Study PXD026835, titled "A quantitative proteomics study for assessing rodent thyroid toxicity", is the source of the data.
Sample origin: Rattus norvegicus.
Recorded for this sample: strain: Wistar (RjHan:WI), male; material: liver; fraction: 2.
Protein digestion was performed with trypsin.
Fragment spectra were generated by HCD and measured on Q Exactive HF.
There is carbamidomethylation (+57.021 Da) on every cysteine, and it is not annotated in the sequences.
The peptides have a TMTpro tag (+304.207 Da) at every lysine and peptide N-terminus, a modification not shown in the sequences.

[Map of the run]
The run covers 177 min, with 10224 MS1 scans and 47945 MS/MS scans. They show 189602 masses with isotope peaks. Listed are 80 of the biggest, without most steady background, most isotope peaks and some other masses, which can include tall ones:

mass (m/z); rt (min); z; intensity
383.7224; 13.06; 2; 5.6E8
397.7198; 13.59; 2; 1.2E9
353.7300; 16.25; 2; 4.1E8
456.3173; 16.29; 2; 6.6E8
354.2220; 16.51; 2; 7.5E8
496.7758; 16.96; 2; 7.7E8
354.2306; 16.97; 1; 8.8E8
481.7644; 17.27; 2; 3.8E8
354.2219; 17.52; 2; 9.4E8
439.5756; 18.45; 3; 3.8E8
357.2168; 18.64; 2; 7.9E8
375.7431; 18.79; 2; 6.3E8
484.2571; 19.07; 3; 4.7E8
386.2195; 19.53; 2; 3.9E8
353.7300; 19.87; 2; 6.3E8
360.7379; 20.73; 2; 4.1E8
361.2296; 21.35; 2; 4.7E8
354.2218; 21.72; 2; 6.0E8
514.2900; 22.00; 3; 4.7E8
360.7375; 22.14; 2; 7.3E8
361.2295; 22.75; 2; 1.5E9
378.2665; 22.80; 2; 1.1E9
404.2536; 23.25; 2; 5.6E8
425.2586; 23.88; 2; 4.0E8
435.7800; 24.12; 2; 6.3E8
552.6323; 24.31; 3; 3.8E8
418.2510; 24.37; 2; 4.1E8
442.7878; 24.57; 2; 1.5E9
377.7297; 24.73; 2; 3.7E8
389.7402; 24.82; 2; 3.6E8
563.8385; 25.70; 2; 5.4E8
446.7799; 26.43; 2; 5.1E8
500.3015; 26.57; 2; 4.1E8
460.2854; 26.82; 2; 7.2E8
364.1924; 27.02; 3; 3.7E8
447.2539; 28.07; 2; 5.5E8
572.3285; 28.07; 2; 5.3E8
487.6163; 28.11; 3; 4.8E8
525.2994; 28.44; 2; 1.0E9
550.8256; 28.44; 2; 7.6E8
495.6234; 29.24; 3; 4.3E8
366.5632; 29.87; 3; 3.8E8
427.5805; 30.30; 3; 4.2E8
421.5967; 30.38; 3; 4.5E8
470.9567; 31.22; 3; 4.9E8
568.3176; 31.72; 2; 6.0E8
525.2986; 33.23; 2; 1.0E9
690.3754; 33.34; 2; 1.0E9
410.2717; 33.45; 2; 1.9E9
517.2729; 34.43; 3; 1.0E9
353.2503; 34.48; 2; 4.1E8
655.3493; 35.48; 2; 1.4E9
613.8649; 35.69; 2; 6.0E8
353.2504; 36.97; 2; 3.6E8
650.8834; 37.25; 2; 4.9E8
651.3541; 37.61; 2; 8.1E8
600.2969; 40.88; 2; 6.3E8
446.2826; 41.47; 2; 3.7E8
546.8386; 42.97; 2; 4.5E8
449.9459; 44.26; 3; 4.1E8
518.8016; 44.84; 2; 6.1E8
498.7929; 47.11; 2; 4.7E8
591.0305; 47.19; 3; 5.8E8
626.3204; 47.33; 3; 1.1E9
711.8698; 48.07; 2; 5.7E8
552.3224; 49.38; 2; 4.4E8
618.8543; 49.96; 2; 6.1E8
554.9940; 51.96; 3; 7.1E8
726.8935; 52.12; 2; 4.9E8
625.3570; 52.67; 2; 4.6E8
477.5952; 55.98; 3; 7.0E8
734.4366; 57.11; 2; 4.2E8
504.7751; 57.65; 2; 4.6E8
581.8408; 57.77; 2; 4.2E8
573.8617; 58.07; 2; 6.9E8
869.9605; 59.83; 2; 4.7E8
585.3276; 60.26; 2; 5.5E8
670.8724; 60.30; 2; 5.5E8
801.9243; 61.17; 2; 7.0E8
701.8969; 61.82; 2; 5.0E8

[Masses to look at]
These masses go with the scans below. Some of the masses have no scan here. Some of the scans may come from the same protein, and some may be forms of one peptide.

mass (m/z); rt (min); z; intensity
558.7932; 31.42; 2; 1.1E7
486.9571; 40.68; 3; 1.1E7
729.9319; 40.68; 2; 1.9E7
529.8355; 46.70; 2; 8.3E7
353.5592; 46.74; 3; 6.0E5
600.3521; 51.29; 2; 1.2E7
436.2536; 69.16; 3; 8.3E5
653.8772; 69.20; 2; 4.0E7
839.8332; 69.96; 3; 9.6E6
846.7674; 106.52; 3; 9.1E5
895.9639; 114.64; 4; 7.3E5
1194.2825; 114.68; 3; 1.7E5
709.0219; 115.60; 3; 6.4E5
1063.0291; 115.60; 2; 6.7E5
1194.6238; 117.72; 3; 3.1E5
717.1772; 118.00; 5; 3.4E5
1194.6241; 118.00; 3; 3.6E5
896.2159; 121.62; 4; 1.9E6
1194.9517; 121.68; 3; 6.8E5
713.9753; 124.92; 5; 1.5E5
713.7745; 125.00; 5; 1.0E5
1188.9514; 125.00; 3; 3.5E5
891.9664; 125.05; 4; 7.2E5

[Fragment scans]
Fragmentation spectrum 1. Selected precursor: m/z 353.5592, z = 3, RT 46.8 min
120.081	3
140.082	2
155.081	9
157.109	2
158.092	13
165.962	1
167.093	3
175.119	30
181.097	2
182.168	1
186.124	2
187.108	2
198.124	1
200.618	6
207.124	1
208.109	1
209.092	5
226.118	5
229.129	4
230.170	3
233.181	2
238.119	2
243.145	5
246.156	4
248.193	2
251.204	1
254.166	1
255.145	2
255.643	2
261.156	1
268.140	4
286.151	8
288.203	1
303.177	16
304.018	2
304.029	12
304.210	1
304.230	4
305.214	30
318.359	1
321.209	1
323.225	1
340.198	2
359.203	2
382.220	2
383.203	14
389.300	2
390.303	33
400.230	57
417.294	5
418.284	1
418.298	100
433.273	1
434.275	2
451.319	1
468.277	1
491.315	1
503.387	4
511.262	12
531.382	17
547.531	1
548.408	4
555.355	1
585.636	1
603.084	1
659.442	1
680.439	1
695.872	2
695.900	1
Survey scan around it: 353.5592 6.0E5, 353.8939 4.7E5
Fragment ions: 418.298 b1 | 400.230 y4 | 390.303 a1 | 305.214 cleaved tag | 175.119 y1 | 531.382 b2 | 303.177 y3 | 383.203 y4-NH3 | 158.092 y1-NH3 | 511.262 y5-NH3 | 155.081 internal PG | 286.151 y3-NH3 | 200.618 y4^2+ | 226.118 internal QP | 229.129 y2-NH3 | 503.387 a2 | 246.156 y2 | 157.109 y1-H2O | 382.220 y4-H2O | 659.442 b3 | 198.124 internal QP-CO
Sequence: LLQPGAR
Assignment confidence: almost certain
From: Catechol O-methyltransferase (Comt, P22734)

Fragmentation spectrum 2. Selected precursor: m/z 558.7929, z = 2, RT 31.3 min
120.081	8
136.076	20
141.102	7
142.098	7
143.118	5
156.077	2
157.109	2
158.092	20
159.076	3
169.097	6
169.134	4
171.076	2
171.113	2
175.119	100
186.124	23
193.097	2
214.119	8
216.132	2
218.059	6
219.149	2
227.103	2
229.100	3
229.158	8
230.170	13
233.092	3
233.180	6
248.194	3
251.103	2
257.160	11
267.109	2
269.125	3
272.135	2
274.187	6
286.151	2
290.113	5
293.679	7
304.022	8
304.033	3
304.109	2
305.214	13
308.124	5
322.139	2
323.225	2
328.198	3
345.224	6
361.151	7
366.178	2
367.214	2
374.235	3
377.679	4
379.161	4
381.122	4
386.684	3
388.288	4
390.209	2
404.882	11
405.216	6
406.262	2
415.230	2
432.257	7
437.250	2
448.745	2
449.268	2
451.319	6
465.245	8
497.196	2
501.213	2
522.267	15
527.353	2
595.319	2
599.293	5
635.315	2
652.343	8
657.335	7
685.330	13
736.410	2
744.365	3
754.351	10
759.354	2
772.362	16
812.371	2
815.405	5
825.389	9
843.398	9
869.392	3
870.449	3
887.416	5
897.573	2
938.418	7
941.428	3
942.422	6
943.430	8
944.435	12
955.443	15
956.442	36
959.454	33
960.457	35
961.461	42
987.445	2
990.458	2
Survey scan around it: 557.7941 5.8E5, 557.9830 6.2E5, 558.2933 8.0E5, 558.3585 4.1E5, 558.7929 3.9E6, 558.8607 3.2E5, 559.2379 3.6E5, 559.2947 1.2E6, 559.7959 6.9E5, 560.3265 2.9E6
Fragment ions: 175.119 y1 | 136.076 Y immonium | 158.092 y1-NH3 | 772.362 b4 | 522.267 b2 | 305.214 cleaved tag | 685.330 b3 | 257.160 y2-NH3 | 754.351 b4-H2O | 843.398 b5 | 825.389 b5-H2O | 652.343 y6 | 465.245 b1 | 657.335 a3 | 432.257 y4 | 345.224 y3 | 274.187 y2 | 290.113 internal GYS-H2O | 308.124 internal GYS | 815.405 a5 | 379.161 internal GYSA | 328.198 y3-NH3 | 744.365 a4 | 157.109 y1-H2O | 415.230 y4-NH3 | 437.250 a1 | 595.319 y5 | 322.139 internal YSA | 635.315 y6-NH3
Sequence: CGYSAVR
Assignment confidence: almost certain
From: Catechol O-methyltransferase (Comt, P22734)

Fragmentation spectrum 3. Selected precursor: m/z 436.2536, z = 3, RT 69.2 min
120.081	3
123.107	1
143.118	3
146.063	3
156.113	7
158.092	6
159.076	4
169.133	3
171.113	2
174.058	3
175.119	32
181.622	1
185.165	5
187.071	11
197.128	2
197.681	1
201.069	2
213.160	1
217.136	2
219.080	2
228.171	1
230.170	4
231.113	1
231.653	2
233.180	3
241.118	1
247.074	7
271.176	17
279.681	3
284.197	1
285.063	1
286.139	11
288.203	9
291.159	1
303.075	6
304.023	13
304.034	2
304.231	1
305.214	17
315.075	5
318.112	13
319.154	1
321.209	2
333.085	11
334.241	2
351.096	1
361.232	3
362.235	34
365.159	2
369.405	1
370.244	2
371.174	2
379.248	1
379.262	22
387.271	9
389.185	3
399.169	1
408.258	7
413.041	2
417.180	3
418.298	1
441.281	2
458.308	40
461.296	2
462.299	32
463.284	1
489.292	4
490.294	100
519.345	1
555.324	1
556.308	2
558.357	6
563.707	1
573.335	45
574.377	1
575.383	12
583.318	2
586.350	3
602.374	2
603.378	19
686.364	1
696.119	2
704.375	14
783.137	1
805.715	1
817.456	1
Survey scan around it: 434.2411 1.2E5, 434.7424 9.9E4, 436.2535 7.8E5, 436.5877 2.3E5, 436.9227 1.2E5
Fragment ions: 490.294 b2 | 573.335 y5 | 458.308 y4 | 362.235 b1 | 462.299 a2 | 175.119 y1 | 603.378 b3 | 305.214 cleaved tag | 271.176 y2-NH3 | 704.375 y6 | 318.112 internal MDA | 575.383 a3 | 286.139 internal DAV | 187.071 internal DA | 288.203 y2 | 387.271 y3 | 247.074 internal MD | 158.092 y1-NH3 | 185.165 internal VI-CO | 159.076 internal DA-CO | 417.180 internal MDAV | 586.350 b3-NH3 | 143.118 internal AV-CO | 334.241 a1 | 171.113 internal AV | 370.244 y3-NH3 | 441.281 y4-NH3 | 219.080 internal MD-CO | 556.308 y5-NH3 | 686.364 y6-H2O | 213.160 internal VI | 555.324 y5-H2O | 817.456 y7 | 284.197 internal AVI
Sequence: GQIMDAVIR
Assignment confidence: almost certain
From: Catechol O-methyltransferase (Comt, P22734)

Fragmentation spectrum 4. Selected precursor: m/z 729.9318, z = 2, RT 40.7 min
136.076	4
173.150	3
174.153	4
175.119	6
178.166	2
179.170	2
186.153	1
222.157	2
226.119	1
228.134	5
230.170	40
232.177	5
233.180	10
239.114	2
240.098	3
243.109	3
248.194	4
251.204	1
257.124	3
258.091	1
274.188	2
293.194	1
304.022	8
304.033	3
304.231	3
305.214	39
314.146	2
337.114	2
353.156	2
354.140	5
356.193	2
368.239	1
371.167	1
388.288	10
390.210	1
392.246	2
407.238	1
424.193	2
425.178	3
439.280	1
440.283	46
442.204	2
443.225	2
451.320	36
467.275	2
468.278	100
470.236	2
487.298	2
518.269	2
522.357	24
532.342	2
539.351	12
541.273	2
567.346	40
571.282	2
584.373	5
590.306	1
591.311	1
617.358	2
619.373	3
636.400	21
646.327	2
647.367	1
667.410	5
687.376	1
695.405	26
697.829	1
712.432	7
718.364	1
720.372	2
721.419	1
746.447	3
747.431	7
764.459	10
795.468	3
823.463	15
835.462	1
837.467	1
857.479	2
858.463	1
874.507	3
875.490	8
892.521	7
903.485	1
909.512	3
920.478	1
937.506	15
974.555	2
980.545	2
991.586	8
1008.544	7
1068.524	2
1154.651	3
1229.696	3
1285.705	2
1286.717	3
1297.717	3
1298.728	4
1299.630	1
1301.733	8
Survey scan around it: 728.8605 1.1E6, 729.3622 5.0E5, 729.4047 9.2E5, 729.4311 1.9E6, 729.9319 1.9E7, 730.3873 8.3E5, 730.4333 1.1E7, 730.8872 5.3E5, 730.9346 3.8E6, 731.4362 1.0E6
Fragment ions: 468.278 b1 | 440.283 a1 | 567.346 b2 | 305.214 cleaved tag | 451.320 y1 | 695.405 b3 | 522.357 y2 | 636.400 y3 | 937.506 b5 | 823.463 b4 | 539.351 a2 | 764.459 y4 | 991.586 y6 | 875.490 y5-NH3 | 892.521 y5 | 747.431 y4-NH3 | 1008.544 b6 | 228.134 internal VQ | 667.410 a3 | 136.076 Y immonium | 795.468 a4 | 909.512 a5 | 746.447 y4-H2O | 257.124 internal QQ | 243.109 internal QN | 619.373 y3-NH3 | 356.193 internal VQQ | 442.204 internal QQNA | 314.146 internal QNA | 980.545 a6 | 974.555 y6-NH3 | 470.236 internal VQQN | 920.478 b5-NH3 | 371.167 internal QQN | 721.419 prec-NH3^2+
Sequence: YVQQNAK
Assignment confidence: almost certain
From: Catechol O-methyltransferase (Comt, P22734)

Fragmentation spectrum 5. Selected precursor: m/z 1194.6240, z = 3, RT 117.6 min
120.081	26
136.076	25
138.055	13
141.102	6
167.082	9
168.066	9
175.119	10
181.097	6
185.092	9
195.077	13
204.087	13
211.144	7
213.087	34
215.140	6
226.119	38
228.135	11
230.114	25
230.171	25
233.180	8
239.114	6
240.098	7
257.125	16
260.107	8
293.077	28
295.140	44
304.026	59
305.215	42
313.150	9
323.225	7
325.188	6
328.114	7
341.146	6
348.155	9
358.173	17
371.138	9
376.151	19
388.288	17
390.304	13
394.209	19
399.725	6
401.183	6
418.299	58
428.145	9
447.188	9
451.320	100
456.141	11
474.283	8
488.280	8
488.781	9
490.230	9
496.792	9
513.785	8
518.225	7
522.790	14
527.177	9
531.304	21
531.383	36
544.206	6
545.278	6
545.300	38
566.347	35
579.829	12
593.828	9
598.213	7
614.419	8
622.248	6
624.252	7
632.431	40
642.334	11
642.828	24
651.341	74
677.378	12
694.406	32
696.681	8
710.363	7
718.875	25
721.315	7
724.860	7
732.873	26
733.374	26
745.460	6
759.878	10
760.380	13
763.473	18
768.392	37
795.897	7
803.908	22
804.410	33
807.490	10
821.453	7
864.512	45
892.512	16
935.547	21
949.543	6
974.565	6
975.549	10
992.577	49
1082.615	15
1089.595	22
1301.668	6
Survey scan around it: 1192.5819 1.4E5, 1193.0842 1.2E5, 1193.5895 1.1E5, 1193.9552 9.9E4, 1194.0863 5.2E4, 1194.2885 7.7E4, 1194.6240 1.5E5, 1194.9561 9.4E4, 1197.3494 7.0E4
Fragment ions: 451.320 y1 | 418.299 b1 | 864.512 y5 | 305.215 cleaved tag | 632.431 b3 | 531.383 b2 | 566.347 y2 | 694.406 y3 | 120.081 F immonium | 136.076 Y immonium | 1089.595 b7-CH4SO | 935.547 y6 | 376.151 internal PDY | 763.473 b4 | 358.173 internal TQQ | 892.512 b5 | 1082.615 y7 | 390.304 a1 | 677.378 y3-NH3 | 807.490 y4 | 975.549 b6-CH4SO | 447.188 internal PDYA | 614.419 b3-H2O | 518.225 internal PDYAA | 1301.668 b9-CH4SO | 745.460 b4-H2O
Sequence: LLTMEM[+15.9949]NPDYAAITQQMLNFAGLQDK isolated at M+1
Assignment confidence: about even
Alternatives: LLTMEMNPDYAAITQQM[+15.9949]LNFAGLQDK isolated at M+1 [less likely]
The peaks do not settle the modification site.
From: Catechol O-methyltransferase (Comt, P22734)

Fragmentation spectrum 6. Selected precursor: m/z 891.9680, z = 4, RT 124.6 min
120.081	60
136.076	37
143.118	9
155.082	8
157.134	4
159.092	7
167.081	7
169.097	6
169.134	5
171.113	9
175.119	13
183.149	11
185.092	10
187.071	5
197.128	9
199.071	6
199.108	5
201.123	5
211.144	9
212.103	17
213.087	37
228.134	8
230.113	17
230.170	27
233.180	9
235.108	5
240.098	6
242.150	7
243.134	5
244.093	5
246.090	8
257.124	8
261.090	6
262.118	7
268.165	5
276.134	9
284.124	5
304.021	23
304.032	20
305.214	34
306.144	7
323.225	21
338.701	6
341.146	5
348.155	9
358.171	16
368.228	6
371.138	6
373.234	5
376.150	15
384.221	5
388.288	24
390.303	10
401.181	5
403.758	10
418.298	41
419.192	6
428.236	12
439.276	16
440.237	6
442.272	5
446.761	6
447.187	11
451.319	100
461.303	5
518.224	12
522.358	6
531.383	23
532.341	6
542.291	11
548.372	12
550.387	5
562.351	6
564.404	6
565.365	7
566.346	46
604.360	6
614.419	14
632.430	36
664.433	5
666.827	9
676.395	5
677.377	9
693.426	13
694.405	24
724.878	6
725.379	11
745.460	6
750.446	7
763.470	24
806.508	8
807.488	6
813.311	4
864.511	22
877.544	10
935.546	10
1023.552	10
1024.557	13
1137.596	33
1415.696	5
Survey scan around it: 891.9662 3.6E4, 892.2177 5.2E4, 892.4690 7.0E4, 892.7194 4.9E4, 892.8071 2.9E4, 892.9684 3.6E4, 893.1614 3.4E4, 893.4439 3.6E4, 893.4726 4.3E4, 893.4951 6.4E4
Fragment ions: 451.319 y1 | 120.081 F immonium | 566.346 y2 | 418.298 b1 | 136.076 Y immonium | 213.087 internal PD | 632.430 b3 | 305.214 cleaved tag | 1137.596 b7 | 763.470 b4 | 694.405 y3 | 531.383 b2 | 864.511 y5 | 230.113 internal TQ | 212.103 internal NP | 358.171 internal TQQ | 376.150 internal PDY | 614.419 b3-H2O | 518.224 internal PDYAA | 447.187 internal PDYA | 185.092 internal PD-CO | 1023.552 b6 | 390.303 a1 | 935.546 y6 | 677.377 y3-NH3 | 143.118 internal GL-CO | 171.113 internal GL | 276.134 internal FAG | 246.090 internal MN | 228.134 internal LN | 257.124 internal QQ | 242.150 internal LQ | 262.118 internal NF | 306.144 internal YAA | 807.488 y4 | 338.701 y3-H2O^2+ | 261.090 internal ME | 745.460 b4-H2O | 676.395 y3-H2O | 244.093 internal QD | 235.108 internal YA
Sequence: LLTMEMNPDYAAITQQMLNFAGLQDK
Assignment confidence: highly likely
From: Catechol O-methyltransferase (Comt, P22734)

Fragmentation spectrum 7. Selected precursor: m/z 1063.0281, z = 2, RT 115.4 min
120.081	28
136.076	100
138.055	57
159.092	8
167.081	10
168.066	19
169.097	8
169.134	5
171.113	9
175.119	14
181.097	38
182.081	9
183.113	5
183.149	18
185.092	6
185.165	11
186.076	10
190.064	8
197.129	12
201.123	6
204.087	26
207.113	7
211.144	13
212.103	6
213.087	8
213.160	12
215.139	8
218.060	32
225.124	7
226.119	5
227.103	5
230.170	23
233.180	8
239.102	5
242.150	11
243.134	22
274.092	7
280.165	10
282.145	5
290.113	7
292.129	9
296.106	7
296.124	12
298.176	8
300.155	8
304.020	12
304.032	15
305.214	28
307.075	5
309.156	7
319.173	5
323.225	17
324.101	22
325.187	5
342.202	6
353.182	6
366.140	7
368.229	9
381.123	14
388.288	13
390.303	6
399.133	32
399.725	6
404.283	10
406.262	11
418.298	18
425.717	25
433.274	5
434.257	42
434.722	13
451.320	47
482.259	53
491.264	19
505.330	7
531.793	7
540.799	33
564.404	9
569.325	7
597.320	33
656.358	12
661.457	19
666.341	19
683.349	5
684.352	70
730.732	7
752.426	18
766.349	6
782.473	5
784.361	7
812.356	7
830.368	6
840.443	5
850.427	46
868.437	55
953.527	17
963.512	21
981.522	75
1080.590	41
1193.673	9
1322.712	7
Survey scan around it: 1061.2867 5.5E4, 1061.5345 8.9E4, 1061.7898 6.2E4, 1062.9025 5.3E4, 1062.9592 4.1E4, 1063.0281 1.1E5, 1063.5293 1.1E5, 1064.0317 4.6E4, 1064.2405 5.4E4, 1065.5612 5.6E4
Fragment ions: 136.076 Y immonium | 981.522 b6 | 684.352 b3 | 868.437 b5 | 850.427 b5-H2O | 434.257 b1 | 1080.590 b7 | 597.320 b2 | 399.133 y3 | 305.214 cleaved tag | 963.512 b6-H2O | 666.341 b3-H2O | 953.527 a6 | 381.123 y3-H2O | 656.358 a3 | 242.150 internal LGA | 406.262 a1 | 280.165 internal PSL-H2O | 182.081 y1 | 1193.673 b8 | 292.129 internal GAY | 300.155 internal ELG | 298.176 internal PSL | 569.325 a2 | 1322.712 b9 | 342.202 internal VLE | 840.443 a5 | 239.102 y2 | 282.145 internal ELG-H2O
Sequence: EYSPSLVLELGAYCGY
Assignment confidence: almost certain
From: Catechol O-methyltransferase (Comt, P22734)

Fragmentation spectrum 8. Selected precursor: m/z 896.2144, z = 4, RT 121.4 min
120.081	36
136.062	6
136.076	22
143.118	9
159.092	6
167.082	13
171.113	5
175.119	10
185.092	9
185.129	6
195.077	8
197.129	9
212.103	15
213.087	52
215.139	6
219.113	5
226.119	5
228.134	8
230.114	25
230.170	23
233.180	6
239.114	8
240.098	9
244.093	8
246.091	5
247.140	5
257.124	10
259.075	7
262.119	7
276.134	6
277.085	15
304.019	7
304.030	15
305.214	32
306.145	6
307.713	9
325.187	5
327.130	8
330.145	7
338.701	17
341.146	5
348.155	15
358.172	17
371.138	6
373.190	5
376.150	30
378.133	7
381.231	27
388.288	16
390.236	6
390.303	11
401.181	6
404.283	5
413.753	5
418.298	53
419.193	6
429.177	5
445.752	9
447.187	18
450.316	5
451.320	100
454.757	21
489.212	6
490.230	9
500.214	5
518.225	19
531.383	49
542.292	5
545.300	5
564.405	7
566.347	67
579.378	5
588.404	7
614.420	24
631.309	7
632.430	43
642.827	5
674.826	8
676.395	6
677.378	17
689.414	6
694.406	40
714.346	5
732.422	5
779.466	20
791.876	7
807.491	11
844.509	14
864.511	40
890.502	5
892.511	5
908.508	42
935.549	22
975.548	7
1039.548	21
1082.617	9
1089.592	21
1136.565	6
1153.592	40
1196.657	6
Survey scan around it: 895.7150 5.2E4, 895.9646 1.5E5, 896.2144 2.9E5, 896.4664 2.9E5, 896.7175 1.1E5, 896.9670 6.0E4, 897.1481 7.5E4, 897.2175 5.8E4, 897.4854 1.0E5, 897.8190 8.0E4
Fragment ions: 451.320 y1 | 566.347 y2 | 418.298 b1 | 213.087 internal PD | 531.383 b2 | 632.430 b3 | 908.508 b5 | 1153.592 b7 | 694.406 y3 | 864.511 y5 | 120.081 F immonium | 305.214 cleaved tag | 376.150 internal PDY | 230.114 internal TQ | 614.420 b3-H2O | 136.076 Y immonium | 935.549 y6 | 1039.548 b6 | 1089.592 b7-CH4SO | 779.466 b4 | 518.225 internal PDYAA | 447.187 internal PDYA | 338.701 y3-H2O^2+ | 677.378 y3-NH3 | 358.172 internal TQQ | 212.103 internal NP | 277.085 internal M[+15.9949]E | 844.509 b5-CH4SO | 807.491 y4 | 390.303 a1 | 257.124 internal QQ | 185.092 internal PD-CO | 143.118 internal GL-CO | 197.129 internal LT-H2O | 1082.617 y7 | 228.134 internal LN | 244.093 internal QD | 327.130 internal NPD | 259.075 internal M[+15.9949]E-H2O | 378.133 internal TM[+15.9949]E | 262.119 internal NF | 631.309 internal PDYAAI | 975.548 b6-CH4SO | 306.145 internal YAA | 185.129 internal AI | 1136.565 b7-NH3 | 489.212 internal TQQM | 215.139 internal LT | 676.395 y3-H2O | 1196.657 y8 | 276.134 internal FAG | 890.502 b5-H2O | 171.113 internal GL | 246.091 internal MN | 373.190 internal QML | 219.113 internal FA
Sequence: LLTM[+15.9949]EMNPDYAAITQQMLNFAGLQDK isolated at M+1
Assignment confidence: highly likely
From: Catechol O-methyltransferase (Comt, P22734)

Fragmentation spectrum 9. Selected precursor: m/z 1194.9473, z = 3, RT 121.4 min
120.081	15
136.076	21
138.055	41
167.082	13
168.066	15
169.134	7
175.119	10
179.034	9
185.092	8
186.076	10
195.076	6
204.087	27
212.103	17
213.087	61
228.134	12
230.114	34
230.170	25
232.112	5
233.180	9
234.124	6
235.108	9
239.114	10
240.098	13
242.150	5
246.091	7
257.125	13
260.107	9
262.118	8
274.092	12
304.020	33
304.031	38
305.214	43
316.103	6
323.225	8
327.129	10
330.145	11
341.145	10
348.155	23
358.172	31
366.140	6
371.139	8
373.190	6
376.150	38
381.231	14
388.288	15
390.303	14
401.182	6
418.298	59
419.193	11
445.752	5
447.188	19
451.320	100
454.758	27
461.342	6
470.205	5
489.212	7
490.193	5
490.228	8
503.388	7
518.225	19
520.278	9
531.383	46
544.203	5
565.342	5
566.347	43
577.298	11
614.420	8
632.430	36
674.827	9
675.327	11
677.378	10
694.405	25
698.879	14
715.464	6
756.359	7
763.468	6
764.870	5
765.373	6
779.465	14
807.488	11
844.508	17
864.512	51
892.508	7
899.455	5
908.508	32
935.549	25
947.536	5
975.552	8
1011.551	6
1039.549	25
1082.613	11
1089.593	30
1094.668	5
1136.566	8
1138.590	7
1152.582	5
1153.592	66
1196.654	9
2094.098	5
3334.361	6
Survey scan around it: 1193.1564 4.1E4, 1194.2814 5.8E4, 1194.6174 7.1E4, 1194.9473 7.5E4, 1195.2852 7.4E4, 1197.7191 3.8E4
Fragment ions: 451.320 y1 | 1153.592 b7 | 418.298 b1 | 864.512 y5 | 531.383 b2 | 305.214 cleaved tag | 566.347 y2 | 376.150 internal PDY | 632.430 b3 | 908.508 b5 | 1089.593 b7-CH4SO | 1039.549 b6 | 694.405 y3 | 935.549 y6 | 136.076 Y immonium | 518.225 internal PDYAA | 447.188 internal PDYA | 844.508 b5-CH4SO | 120.081 F immonium | 390.303 a1 | 779.465 b4 | 807.488 y4 | 1082.613 y7 | 677.378 y3-NH3 | 327.129 internal NPD | 1196.654 y8 | 614.420 b3-H2O | 1136.566 b7-NH3 | 975.552 b6-CH4SO | 503.388 a2 | 715.464 b4-CH4SO | 373.190 internal QML | 1011.551 a6 | 242.150 internal AGL | 490.193 internal NPDY
Sequence: LLTM[+15.9949]EMNPDYAAITQ[+0.9840]QMLNFAGLQDK isolated at M+1
Assignment confidence: about even
Alternatives: LLTM[+15.9949]EMNPDYAAITQQ[+0.9840]MLNFAGLQDK isolated at M+1 [about even]; LLTM[+15.9949]EMNPDYAAITQQMLNFAGLQDK isolated at M+2 [less likely]
The 1 Da shift has two readings: isotope or deamidation.
From: Catechol O-methyltransferase (Comt, P22734)

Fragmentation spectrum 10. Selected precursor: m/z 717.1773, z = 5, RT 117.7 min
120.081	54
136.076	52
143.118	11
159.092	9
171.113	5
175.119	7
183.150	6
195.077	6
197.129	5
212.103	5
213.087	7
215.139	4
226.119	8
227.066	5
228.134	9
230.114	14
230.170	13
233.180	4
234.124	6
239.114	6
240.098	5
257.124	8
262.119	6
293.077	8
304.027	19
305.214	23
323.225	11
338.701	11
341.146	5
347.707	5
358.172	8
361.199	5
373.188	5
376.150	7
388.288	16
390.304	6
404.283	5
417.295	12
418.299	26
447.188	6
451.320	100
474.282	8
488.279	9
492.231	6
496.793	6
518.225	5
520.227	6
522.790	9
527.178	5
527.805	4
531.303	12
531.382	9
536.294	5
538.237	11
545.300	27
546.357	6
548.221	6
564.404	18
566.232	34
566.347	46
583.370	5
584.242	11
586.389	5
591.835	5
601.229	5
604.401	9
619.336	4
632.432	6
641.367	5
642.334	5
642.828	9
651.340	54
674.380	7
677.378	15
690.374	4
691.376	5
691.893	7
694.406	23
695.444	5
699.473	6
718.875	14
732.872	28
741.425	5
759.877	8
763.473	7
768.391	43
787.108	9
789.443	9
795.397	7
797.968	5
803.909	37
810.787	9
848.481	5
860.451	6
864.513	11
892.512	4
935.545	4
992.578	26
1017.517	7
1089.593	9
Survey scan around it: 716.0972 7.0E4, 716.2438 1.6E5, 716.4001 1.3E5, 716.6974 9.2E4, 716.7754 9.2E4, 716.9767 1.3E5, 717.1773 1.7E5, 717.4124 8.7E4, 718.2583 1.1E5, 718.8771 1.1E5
Fragment ions: 451.320 y1 | 120.081 F immonium | 136.076 Y immonium | 566.347 y2 | 418.299 b1 | 694.406 y3 | 305.214 cleaved tag | 677.378 y3-NH3 | 864.513 y5 | 338.701 y3-H2O^2+ | 531.382 b2 | 1089.593 b7-CH4SO | 358.172 internal TQQ | 763.473 b4 | 376.150 internal PDY | 390.304 a1 | 632.432 b3 | 447.188 internal PDYA | 373.188 internal QML | 518.225 internal PDYAA | 347.707 y3^2+ | 935.545 y6 | 892.512 b5
Sequence: LLTMEM[+15.9949]NPDYAAITQQMLNFAGLQDK isolated at M+1
Assignment confidence: about even
Alternatives: LLTMEMNPDYAAITQQM[+15.9949]LNFAGLQDK isolated at M+1 [less likely]
The peaks do not settle the modification site.
From: Catechol O-methyltransferase (Comt, P22734), if the peptide is right

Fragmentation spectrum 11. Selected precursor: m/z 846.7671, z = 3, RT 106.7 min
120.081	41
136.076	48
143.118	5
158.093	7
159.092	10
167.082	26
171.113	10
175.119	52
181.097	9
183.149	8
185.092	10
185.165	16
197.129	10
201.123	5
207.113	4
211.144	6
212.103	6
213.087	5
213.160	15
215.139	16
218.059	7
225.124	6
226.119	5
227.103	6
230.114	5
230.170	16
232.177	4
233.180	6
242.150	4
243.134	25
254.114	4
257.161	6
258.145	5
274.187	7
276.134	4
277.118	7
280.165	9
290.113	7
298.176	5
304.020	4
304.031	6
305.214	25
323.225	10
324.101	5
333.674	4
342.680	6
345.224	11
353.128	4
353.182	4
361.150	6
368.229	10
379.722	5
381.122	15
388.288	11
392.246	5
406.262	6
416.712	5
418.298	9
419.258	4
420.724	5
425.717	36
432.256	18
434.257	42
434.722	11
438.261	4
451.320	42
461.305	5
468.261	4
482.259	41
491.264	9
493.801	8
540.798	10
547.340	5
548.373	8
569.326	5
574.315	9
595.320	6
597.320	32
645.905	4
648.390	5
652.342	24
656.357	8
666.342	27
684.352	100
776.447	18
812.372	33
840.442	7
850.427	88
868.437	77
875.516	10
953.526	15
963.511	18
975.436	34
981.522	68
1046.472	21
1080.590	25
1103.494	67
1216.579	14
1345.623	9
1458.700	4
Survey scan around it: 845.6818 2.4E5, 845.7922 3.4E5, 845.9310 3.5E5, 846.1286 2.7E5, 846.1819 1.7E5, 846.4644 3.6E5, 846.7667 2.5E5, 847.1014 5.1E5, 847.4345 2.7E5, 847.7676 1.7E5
Against scan 7, this peptide measures about 413.24 Da heavier. The peaks in common include scan 7's b1, b2, b3, b5, b6 and b7. Shifted by that mass: that scan's y1 to 595.320 (y5 here), y2 to 652.342 (y6 here), y3 to 812.372 (y7 here).
Fragment ions: 684.352 b3 | 850.427 b5-H2O | 868.437 b5 | 981.522 b6 | 1103.494 y10 | 175.119 y1 | 136.076 Y immonium | 434.257 b1 | 975.436 y8 | 812.372 y7 | 597.320 b2 | 666.342 b3-H2O | 167.082 internal SP-H2O | 1080.590 b7 | 305.214 cleaved tag | 243.134 internal LE | 652.342 y6 | 1046.472 y9 | 432.256 y4 | 963.511 b6-H2O | 215.139 internal LE-CO | 185.165 internal LV-CO | 381.122 internal YCG | 213.160 internal LV | 953.526 a6 | 1216.579 y11 | 345.224 y3 | 171.113 internal LG | 185.092 internal SP | 280.165 internal PSL-H2O | 1345.623 y12 | 656.357 a3 | 840.442 a5 | 218.059 internal CG | 158.093 y1-NH3 | 274.187 y2 | 257.161 y2-NH3 | 595.320 y5 | 406.262 a1 | 225.124 internal LE-H2O | 569.326 a2 | 298.176 internal PSL | 258.145 internal SAV | 201.123 internal SL | 143.118 internal LG-CO | 324.101 internal YC | 1458.700 y13 | 242.150 internal LGA
Sequence: EYSPSLVLELGAYCGYSAVR
Assignment confidence: almost certain
From: Catechol O-methyltransferase (Comt, P22734)

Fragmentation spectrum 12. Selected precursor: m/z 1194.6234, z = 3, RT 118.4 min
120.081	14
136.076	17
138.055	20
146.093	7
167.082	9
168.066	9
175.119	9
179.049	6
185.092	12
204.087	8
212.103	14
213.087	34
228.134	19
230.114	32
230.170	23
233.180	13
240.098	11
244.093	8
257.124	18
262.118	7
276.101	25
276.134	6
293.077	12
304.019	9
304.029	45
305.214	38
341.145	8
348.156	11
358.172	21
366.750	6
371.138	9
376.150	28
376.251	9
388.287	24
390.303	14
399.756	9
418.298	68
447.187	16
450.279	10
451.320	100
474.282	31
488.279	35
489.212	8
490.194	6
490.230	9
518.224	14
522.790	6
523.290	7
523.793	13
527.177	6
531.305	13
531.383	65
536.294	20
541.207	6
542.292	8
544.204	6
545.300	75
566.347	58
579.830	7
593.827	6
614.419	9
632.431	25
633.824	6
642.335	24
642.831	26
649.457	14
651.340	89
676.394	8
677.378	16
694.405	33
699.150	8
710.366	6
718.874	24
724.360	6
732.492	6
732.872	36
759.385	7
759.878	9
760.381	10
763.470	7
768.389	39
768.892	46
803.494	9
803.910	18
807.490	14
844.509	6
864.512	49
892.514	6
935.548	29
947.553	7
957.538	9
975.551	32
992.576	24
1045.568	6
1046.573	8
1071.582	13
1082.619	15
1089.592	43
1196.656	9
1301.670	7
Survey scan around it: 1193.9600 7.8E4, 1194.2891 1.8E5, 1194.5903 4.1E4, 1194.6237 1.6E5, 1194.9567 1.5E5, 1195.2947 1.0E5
Fragment ions: 451.320 y1 | 418.298 b1 | 531.383 b2 | 566.347 y2 | 864.512 y5 | 1089.592 b7-CH4SO | 305.214 cleaved tag | 694.405 y3 | 975.551 b6-CH4SO | 935.548 y6 | 376.150 internal PDY | 632.431 b3 | 358.172 internal TQQ | 136.076 Y immonium | 677.378 y3-NH3 | 447.187 internal PDYA | 1082.619 y7 | 807.490 y4 | 120.081 F immonium | 390.303 a1 | 518.224 internal PDYAA | 614.419 b3-H2O | 1196.656 y8 | 489.212 internal TQQM | 676.394 y3-H2O | 1301.670 b9-CH4SO | 763.470 b4 | 490.194 internal NPDY | 892.514 b5 | 276.134 internal FAG
Sequence: LLTMEM[+15.9949]NPDYAAITQQMLNFAGLQDK isolated at M+1
Assignment confidence: more likely than not
Alternatives: LLTMEMNPDYAAITQQM[+15.9949]LNFAGLQDK isolated at M+1 [less likely]
The peaks do not settle the modification site.
From: Catechol O-methyltransferase (Comt, P22734)

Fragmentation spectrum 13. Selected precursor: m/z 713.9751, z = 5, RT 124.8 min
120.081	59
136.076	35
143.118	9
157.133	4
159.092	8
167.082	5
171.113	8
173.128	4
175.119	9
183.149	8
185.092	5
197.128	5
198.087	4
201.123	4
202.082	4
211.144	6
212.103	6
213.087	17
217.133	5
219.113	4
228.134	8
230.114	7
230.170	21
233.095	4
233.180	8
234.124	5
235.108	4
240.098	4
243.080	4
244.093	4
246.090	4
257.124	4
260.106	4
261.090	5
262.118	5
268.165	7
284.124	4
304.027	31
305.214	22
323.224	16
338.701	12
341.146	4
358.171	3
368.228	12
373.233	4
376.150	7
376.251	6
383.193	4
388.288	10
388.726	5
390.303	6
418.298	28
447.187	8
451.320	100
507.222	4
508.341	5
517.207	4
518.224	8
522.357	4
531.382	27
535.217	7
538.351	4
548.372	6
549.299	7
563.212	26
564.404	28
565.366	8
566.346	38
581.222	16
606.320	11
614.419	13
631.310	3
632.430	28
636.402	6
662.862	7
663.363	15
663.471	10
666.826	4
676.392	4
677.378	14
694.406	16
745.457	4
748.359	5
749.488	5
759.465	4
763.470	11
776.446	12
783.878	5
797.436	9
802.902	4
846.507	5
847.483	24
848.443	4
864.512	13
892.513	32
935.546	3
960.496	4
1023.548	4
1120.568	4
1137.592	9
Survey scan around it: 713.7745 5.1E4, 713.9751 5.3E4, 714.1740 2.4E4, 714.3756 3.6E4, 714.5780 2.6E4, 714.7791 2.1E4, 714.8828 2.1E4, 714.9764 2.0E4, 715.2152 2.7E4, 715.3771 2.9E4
Fragment ions: 451.320 y1 | 120.081 F immonium | 566.346 y2 | 136.076 Y immonium | 892.513 b5 | 418.298 b1 | 632.430 b3 | 531.382 b2 | 847.483 y5-NH3 | 305.214 cleaved tag | 213.087 internal PD | 694.406 y3 | 677.378 y3-NH3 | 614.419 b3-H2O | 864.512 y5 | 338.701 y3-H2O^2+ | 763.470 b4 | 143.118 internal GL-CO | 1137.592 b7 | 518.224 internal PDYAA | 171.113 internal GL | 447.187 internal PDYA | 228.134 internal LN | 230.114 internal TQ | 376.150 internal PDY | 390.303 a1 | 212.103 internal NP | 846.507 y5-H2O | 234.124 internal NF-CO | 262.118 internal NF | 261.090 internal ME | 185.092 internal PD-CO | 244.093 internal QD | 1120.568 b7-NH3 | 246.090 internal MN | 745.457 b4-H2O | 1023.548 b6 | 243.080 internal ME-H2O | 676.392 y3-H2O | 257.124 internal QQ | 235.108 internal YA | 233.095 internal TM | 219.113 internal FA | 260.106 internal QM | 358.171 internal TQQ | 935.546 y6 | 631.310 internal PDYAAI
Sequence: LLTMEMNPDYAAITQQMLNFAGLQDK isolated at M+1
Assignment confidence: highly likely
From: Catechol O-methyltransferase (Comt, P22734)

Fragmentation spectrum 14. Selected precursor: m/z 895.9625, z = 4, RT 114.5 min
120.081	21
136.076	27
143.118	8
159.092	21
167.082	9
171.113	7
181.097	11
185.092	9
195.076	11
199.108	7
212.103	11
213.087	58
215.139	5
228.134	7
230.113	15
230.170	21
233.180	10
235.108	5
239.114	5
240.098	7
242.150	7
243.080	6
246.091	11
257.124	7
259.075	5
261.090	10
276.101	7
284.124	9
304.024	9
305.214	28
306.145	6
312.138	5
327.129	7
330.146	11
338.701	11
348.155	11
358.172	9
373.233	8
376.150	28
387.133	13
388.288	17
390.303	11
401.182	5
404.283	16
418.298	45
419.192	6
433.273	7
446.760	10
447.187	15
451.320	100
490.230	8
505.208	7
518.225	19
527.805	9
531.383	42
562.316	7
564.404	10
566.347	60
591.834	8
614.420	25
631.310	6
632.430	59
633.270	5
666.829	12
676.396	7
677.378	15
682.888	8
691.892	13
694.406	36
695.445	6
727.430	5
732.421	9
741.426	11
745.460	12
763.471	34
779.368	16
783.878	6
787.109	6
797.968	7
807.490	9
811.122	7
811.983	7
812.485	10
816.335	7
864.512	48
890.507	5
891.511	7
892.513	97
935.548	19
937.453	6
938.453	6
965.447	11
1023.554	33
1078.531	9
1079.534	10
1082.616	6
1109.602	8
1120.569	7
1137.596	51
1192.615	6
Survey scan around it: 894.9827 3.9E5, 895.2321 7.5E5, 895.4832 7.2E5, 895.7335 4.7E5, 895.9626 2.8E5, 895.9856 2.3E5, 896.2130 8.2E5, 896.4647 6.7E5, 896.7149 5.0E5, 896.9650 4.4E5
Compared with scan 6, the neutral mass is about 15.98 Da heavier. Recurring here: that scan's b6, b7, y1, y2, y3, y4, y5 and y6.
Fragment ions: 451.320 y1 | 892.513 b5 | 566.347 y2 | 632.430 b3 | 213.087 internal PD | 1137.596 b7 | 864.512 y5 | 418.298 b1 | 531.383 b2 | 694.406 y3 | 763.471 b4 | 1023.554 b6 | 305.214 cleaved tag | 376.150 internal PDY | 136.076 Y immonium | 614.420 b3-H2O | 120.081 F immonium | 518.225 internal PDYAA | 935.548 y6 | 230.113 internal TQ | 447.187 internal PDYA | 677.378 y3-NH3 | 745.460 b4-H2O | 212.103 internal NP | 246.091 internal MN | 338.701 y3-H2O^2+ | 390.303 a1 | 261.090 internal ME | 185.092 internal PD-CO | 807.490 y4 | 358.172 internal TQQ | 1109.602 a7 | 143.118 internal GL-CO | 228.134 internal LN | 1120.569 b7-NH3 | 276.101 internal QM[+15.9949] | 505.208 internal TQQM[+15.9949] | 257.124 internal QQ | 327.129 internal NPD | 171.113 internal GL | 242.150 internal LQ | 676.396 y3-H2O | 243.080 internal ME-H2O | 1082.616 y7 | 306.145 internal YAA | 631.310 internal PDYAAI | 215.139 internal LT | 235.108 internal YA
Sequence: LLTMEMNPDYAAITQQM[+15.9949]LNFAGLQDK
Assignment confidence: almost certain
From: Catechol O-methyltransferase (Comt, P22734)

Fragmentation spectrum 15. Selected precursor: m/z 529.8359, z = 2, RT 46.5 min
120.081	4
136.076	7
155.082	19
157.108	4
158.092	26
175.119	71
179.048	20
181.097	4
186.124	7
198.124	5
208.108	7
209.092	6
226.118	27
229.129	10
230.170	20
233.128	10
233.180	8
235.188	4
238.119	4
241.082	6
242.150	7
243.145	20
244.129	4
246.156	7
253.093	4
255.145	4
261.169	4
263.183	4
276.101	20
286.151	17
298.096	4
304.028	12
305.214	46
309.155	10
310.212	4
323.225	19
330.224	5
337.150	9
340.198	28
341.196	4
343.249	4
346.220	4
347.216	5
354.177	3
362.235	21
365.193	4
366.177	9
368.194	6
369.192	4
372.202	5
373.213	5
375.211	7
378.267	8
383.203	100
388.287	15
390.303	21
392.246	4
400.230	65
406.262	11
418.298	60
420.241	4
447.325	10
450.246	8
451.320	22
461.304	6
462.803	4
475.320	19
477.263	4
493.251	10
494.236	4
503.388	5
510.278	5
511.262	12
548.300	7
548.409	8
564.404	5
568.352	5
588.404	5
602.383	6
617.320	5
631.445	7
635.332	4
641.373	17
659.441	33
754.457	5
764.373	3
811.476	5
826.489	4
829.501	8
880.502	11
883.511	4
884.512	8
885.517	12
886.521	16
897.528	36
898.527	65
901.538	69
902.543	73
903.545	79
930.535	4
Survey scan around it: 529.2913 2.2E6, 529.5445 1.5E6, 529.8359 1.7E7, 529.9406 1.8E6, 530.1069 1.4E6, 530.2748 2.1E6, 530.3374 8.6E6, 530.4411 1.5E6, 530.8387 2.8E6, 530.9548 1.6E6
Same neutral mass as scan 1, at another charge and at about the same time. Recurring here: that scan's b1, b3, y1, y2 and y4.
Fragment ions: 383.203 y4-NH3 | 175.119 y1 | 400.230 y4 | 418.298 b1 | 305.214 cleaved tag | 659.441 b3 | 226.118 internal PGA | 158.092 y1-NH3 | 390.303 a1 | 286.151 y3-NH3 | 641.373 y6 | 511.262 y5-NH3 | 229.129 y2-NH3 | 246.156 y2 | 631.445 a3 | 503.388 a2 | 157.108 y1-H2O | 354.177 internal QPGA
Sequence: LLQPGAR
Assignment confidence: more likely than not
From: Catechol O-methyltransferase (Comt, P22734), if the peptide is right

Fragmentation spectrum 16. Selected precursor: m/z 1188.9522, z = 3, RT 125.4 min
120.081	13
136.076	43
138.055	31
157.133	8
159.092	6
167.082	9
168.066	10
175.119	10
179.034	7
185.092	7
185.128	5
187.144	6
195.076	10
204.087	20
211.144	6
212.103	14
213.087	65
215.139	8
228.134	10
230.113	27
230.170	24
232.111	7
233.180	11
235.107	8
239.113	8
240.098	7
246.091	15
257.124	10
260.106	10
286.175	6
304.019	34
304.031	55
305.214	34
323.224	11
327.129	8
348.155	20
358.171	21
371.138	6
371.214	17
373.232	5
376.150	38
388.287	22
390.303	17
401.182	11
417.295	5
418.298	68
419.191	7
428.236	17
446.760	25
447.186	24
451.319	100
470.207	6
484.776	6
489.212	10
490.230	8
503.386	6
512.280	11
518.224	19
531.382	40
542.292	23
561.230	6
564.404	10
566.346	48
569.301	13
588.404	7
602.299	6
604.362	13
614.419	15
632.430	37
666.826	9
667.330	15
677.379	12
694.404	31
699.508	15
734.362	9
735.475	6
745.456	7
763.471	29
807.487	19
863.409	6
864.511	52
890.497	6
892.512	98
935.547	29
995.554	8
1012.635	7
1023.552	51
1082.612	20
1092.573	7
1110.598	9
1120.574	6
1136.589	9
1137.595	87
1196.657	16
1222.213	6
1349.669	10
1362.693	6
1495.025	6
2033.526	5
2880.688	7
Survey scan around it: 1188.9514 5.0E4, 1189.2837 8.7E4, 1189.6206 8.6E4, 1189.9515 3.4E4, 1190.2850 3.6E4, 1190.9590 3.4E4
The same neutral mass as scan 6, in a different charge state. The peaks in common include that scan's b6, b7, y1, y2, y3, y4, y5 and y6.
Fragment ions: 451.319 y1 | 892.512 b5 | 1137.595 b7 | 418.298 b1 | 213.087 internal PD | 864.511 y5 | 1023.552 b6 | 566.346 y2 | 136.076 Y immonium | 531.382 b2 | 376.150 internal PDY | 632.430 b3 | 305.214 cleaved tag | 694.404 y3 | 763.471 b4 | 935.547 y6 | 230.113 internal TQ | 447.186 internal PDYA | 358.171 internal TQQ | 1082.612 y7 | 518.224 internal PDYAA | 807.487 y4 | 390.303 a1 | 1196.657 y8 | 614.419 b3-H2O | 246.091 internal MN | 212.103 internal NP | 120.081 F immonium | 677.379 y3-NH3 | 489.212 internal TQQM | 260.106 internal QM | 228.134 internal LN | 257.124 internal QQ | 1349.669 b9 | 157.133 internal AI-CO | 235.107 internal YA | 327.129 internal NPD | 215.139 internal LT | 995.554 a6 | 232.111 internal QM-CO | 745.456 b4-H2O | 185.092 internal PD-CO | 187.144 internal LT-CO | 503.386 a2 | 286.175 internal AIT | 735.475 a4 | 1120.574 b7-NH3 | 185.128 internal AI
Sequence: LLTMEMNPDYAAITQQMLNFAGLQDK
Assignment confidence: almost certain
From: Catechol O-methyltransferase (Comt, P22734)

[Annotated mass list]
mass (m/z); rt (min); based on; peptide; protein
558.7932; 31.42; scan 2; CGYSAVR; Comt
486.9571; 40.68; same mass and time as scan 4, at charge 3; YVQQNAK; Comt
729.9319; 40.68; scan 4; YVQQNAK; Comt
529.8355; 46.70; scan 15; LLQPGAR (uncertain); Comt, if the peptide is right
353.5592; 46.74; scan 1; LLQPGAR; Comt
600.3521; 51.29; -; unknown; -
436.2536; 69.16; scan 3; GQIMDAVIR; Comt
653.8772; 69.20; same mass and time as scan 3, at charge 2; GQIMDAVIR; Comt
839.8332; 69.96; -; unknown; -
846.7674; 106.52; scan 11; EYSPSLVLELGAYCGYSAVR; Comt
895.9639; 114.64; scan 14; LLTMEMNPDYAAITQQM[+15.9949]LNFAGLQDK; Comt
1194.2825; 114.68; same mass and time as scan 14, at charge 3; LLTMEMNPDYAAITQQM[+15.9949]LNFAGLQDK; Comt
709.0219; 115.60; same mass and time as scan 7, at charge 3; EYSPSLVLELGAYCGY; Comt
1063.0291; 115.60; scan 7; EYSPSLVLELGAYCGY; Comt
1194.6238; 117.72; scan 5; LLTMEM[+15.9949]NPDYAAITQQMLNFAGLQDK isolated at M+1 (site uncertain); Comt
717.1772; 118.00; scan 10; LLTMEM[+15.9949]NPDYAAITQQMLNFAGLQDK isolated at M+1 (uncertain); Comt, if the peptide is right
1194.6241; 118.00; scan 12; LLTMEM[+15.9949]NPDYAAITQQMLNFAGLQDK isolated at M+1 (site uncertain); Comt
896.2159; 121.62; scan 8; LLTM[+15.9949]EMNPDYAAITQQMLNFAGLQDK isolated at M+1; Comt
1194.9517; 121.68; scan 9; LLTM[+15.9949]EMNPDYAAITQ[+0.9840]QMLNFAGLQDK isolated at M+1 (uncertain); Comt
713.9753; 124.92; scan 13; LLTMEMNPDYAAITQQMLNFAGLQDK isolated at M+1; Comt
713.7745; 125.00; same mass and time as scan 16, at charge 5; LLTMEMNPDYAAITQQMLNFAGLQDK; Comt
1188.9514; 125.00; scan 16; LLTMEMNPDYAAITQQMLNFAGLQDK; Comt
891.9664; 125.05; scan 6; LLTMEMNPDYAAITQQMLNFAGLQDK; Comt

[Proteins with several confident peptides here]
- Scans 1, 2, 3, 4, 5, 6, 7, 8, 9, 11, 12, 13, 14 and 16: 7 peptides of Catechol O-methyltransferase (Comt, P22734). These scans cover residues 55-61, 90-118 and 122-154 of its 264 residues. Scans 10 and 15 may belong here too.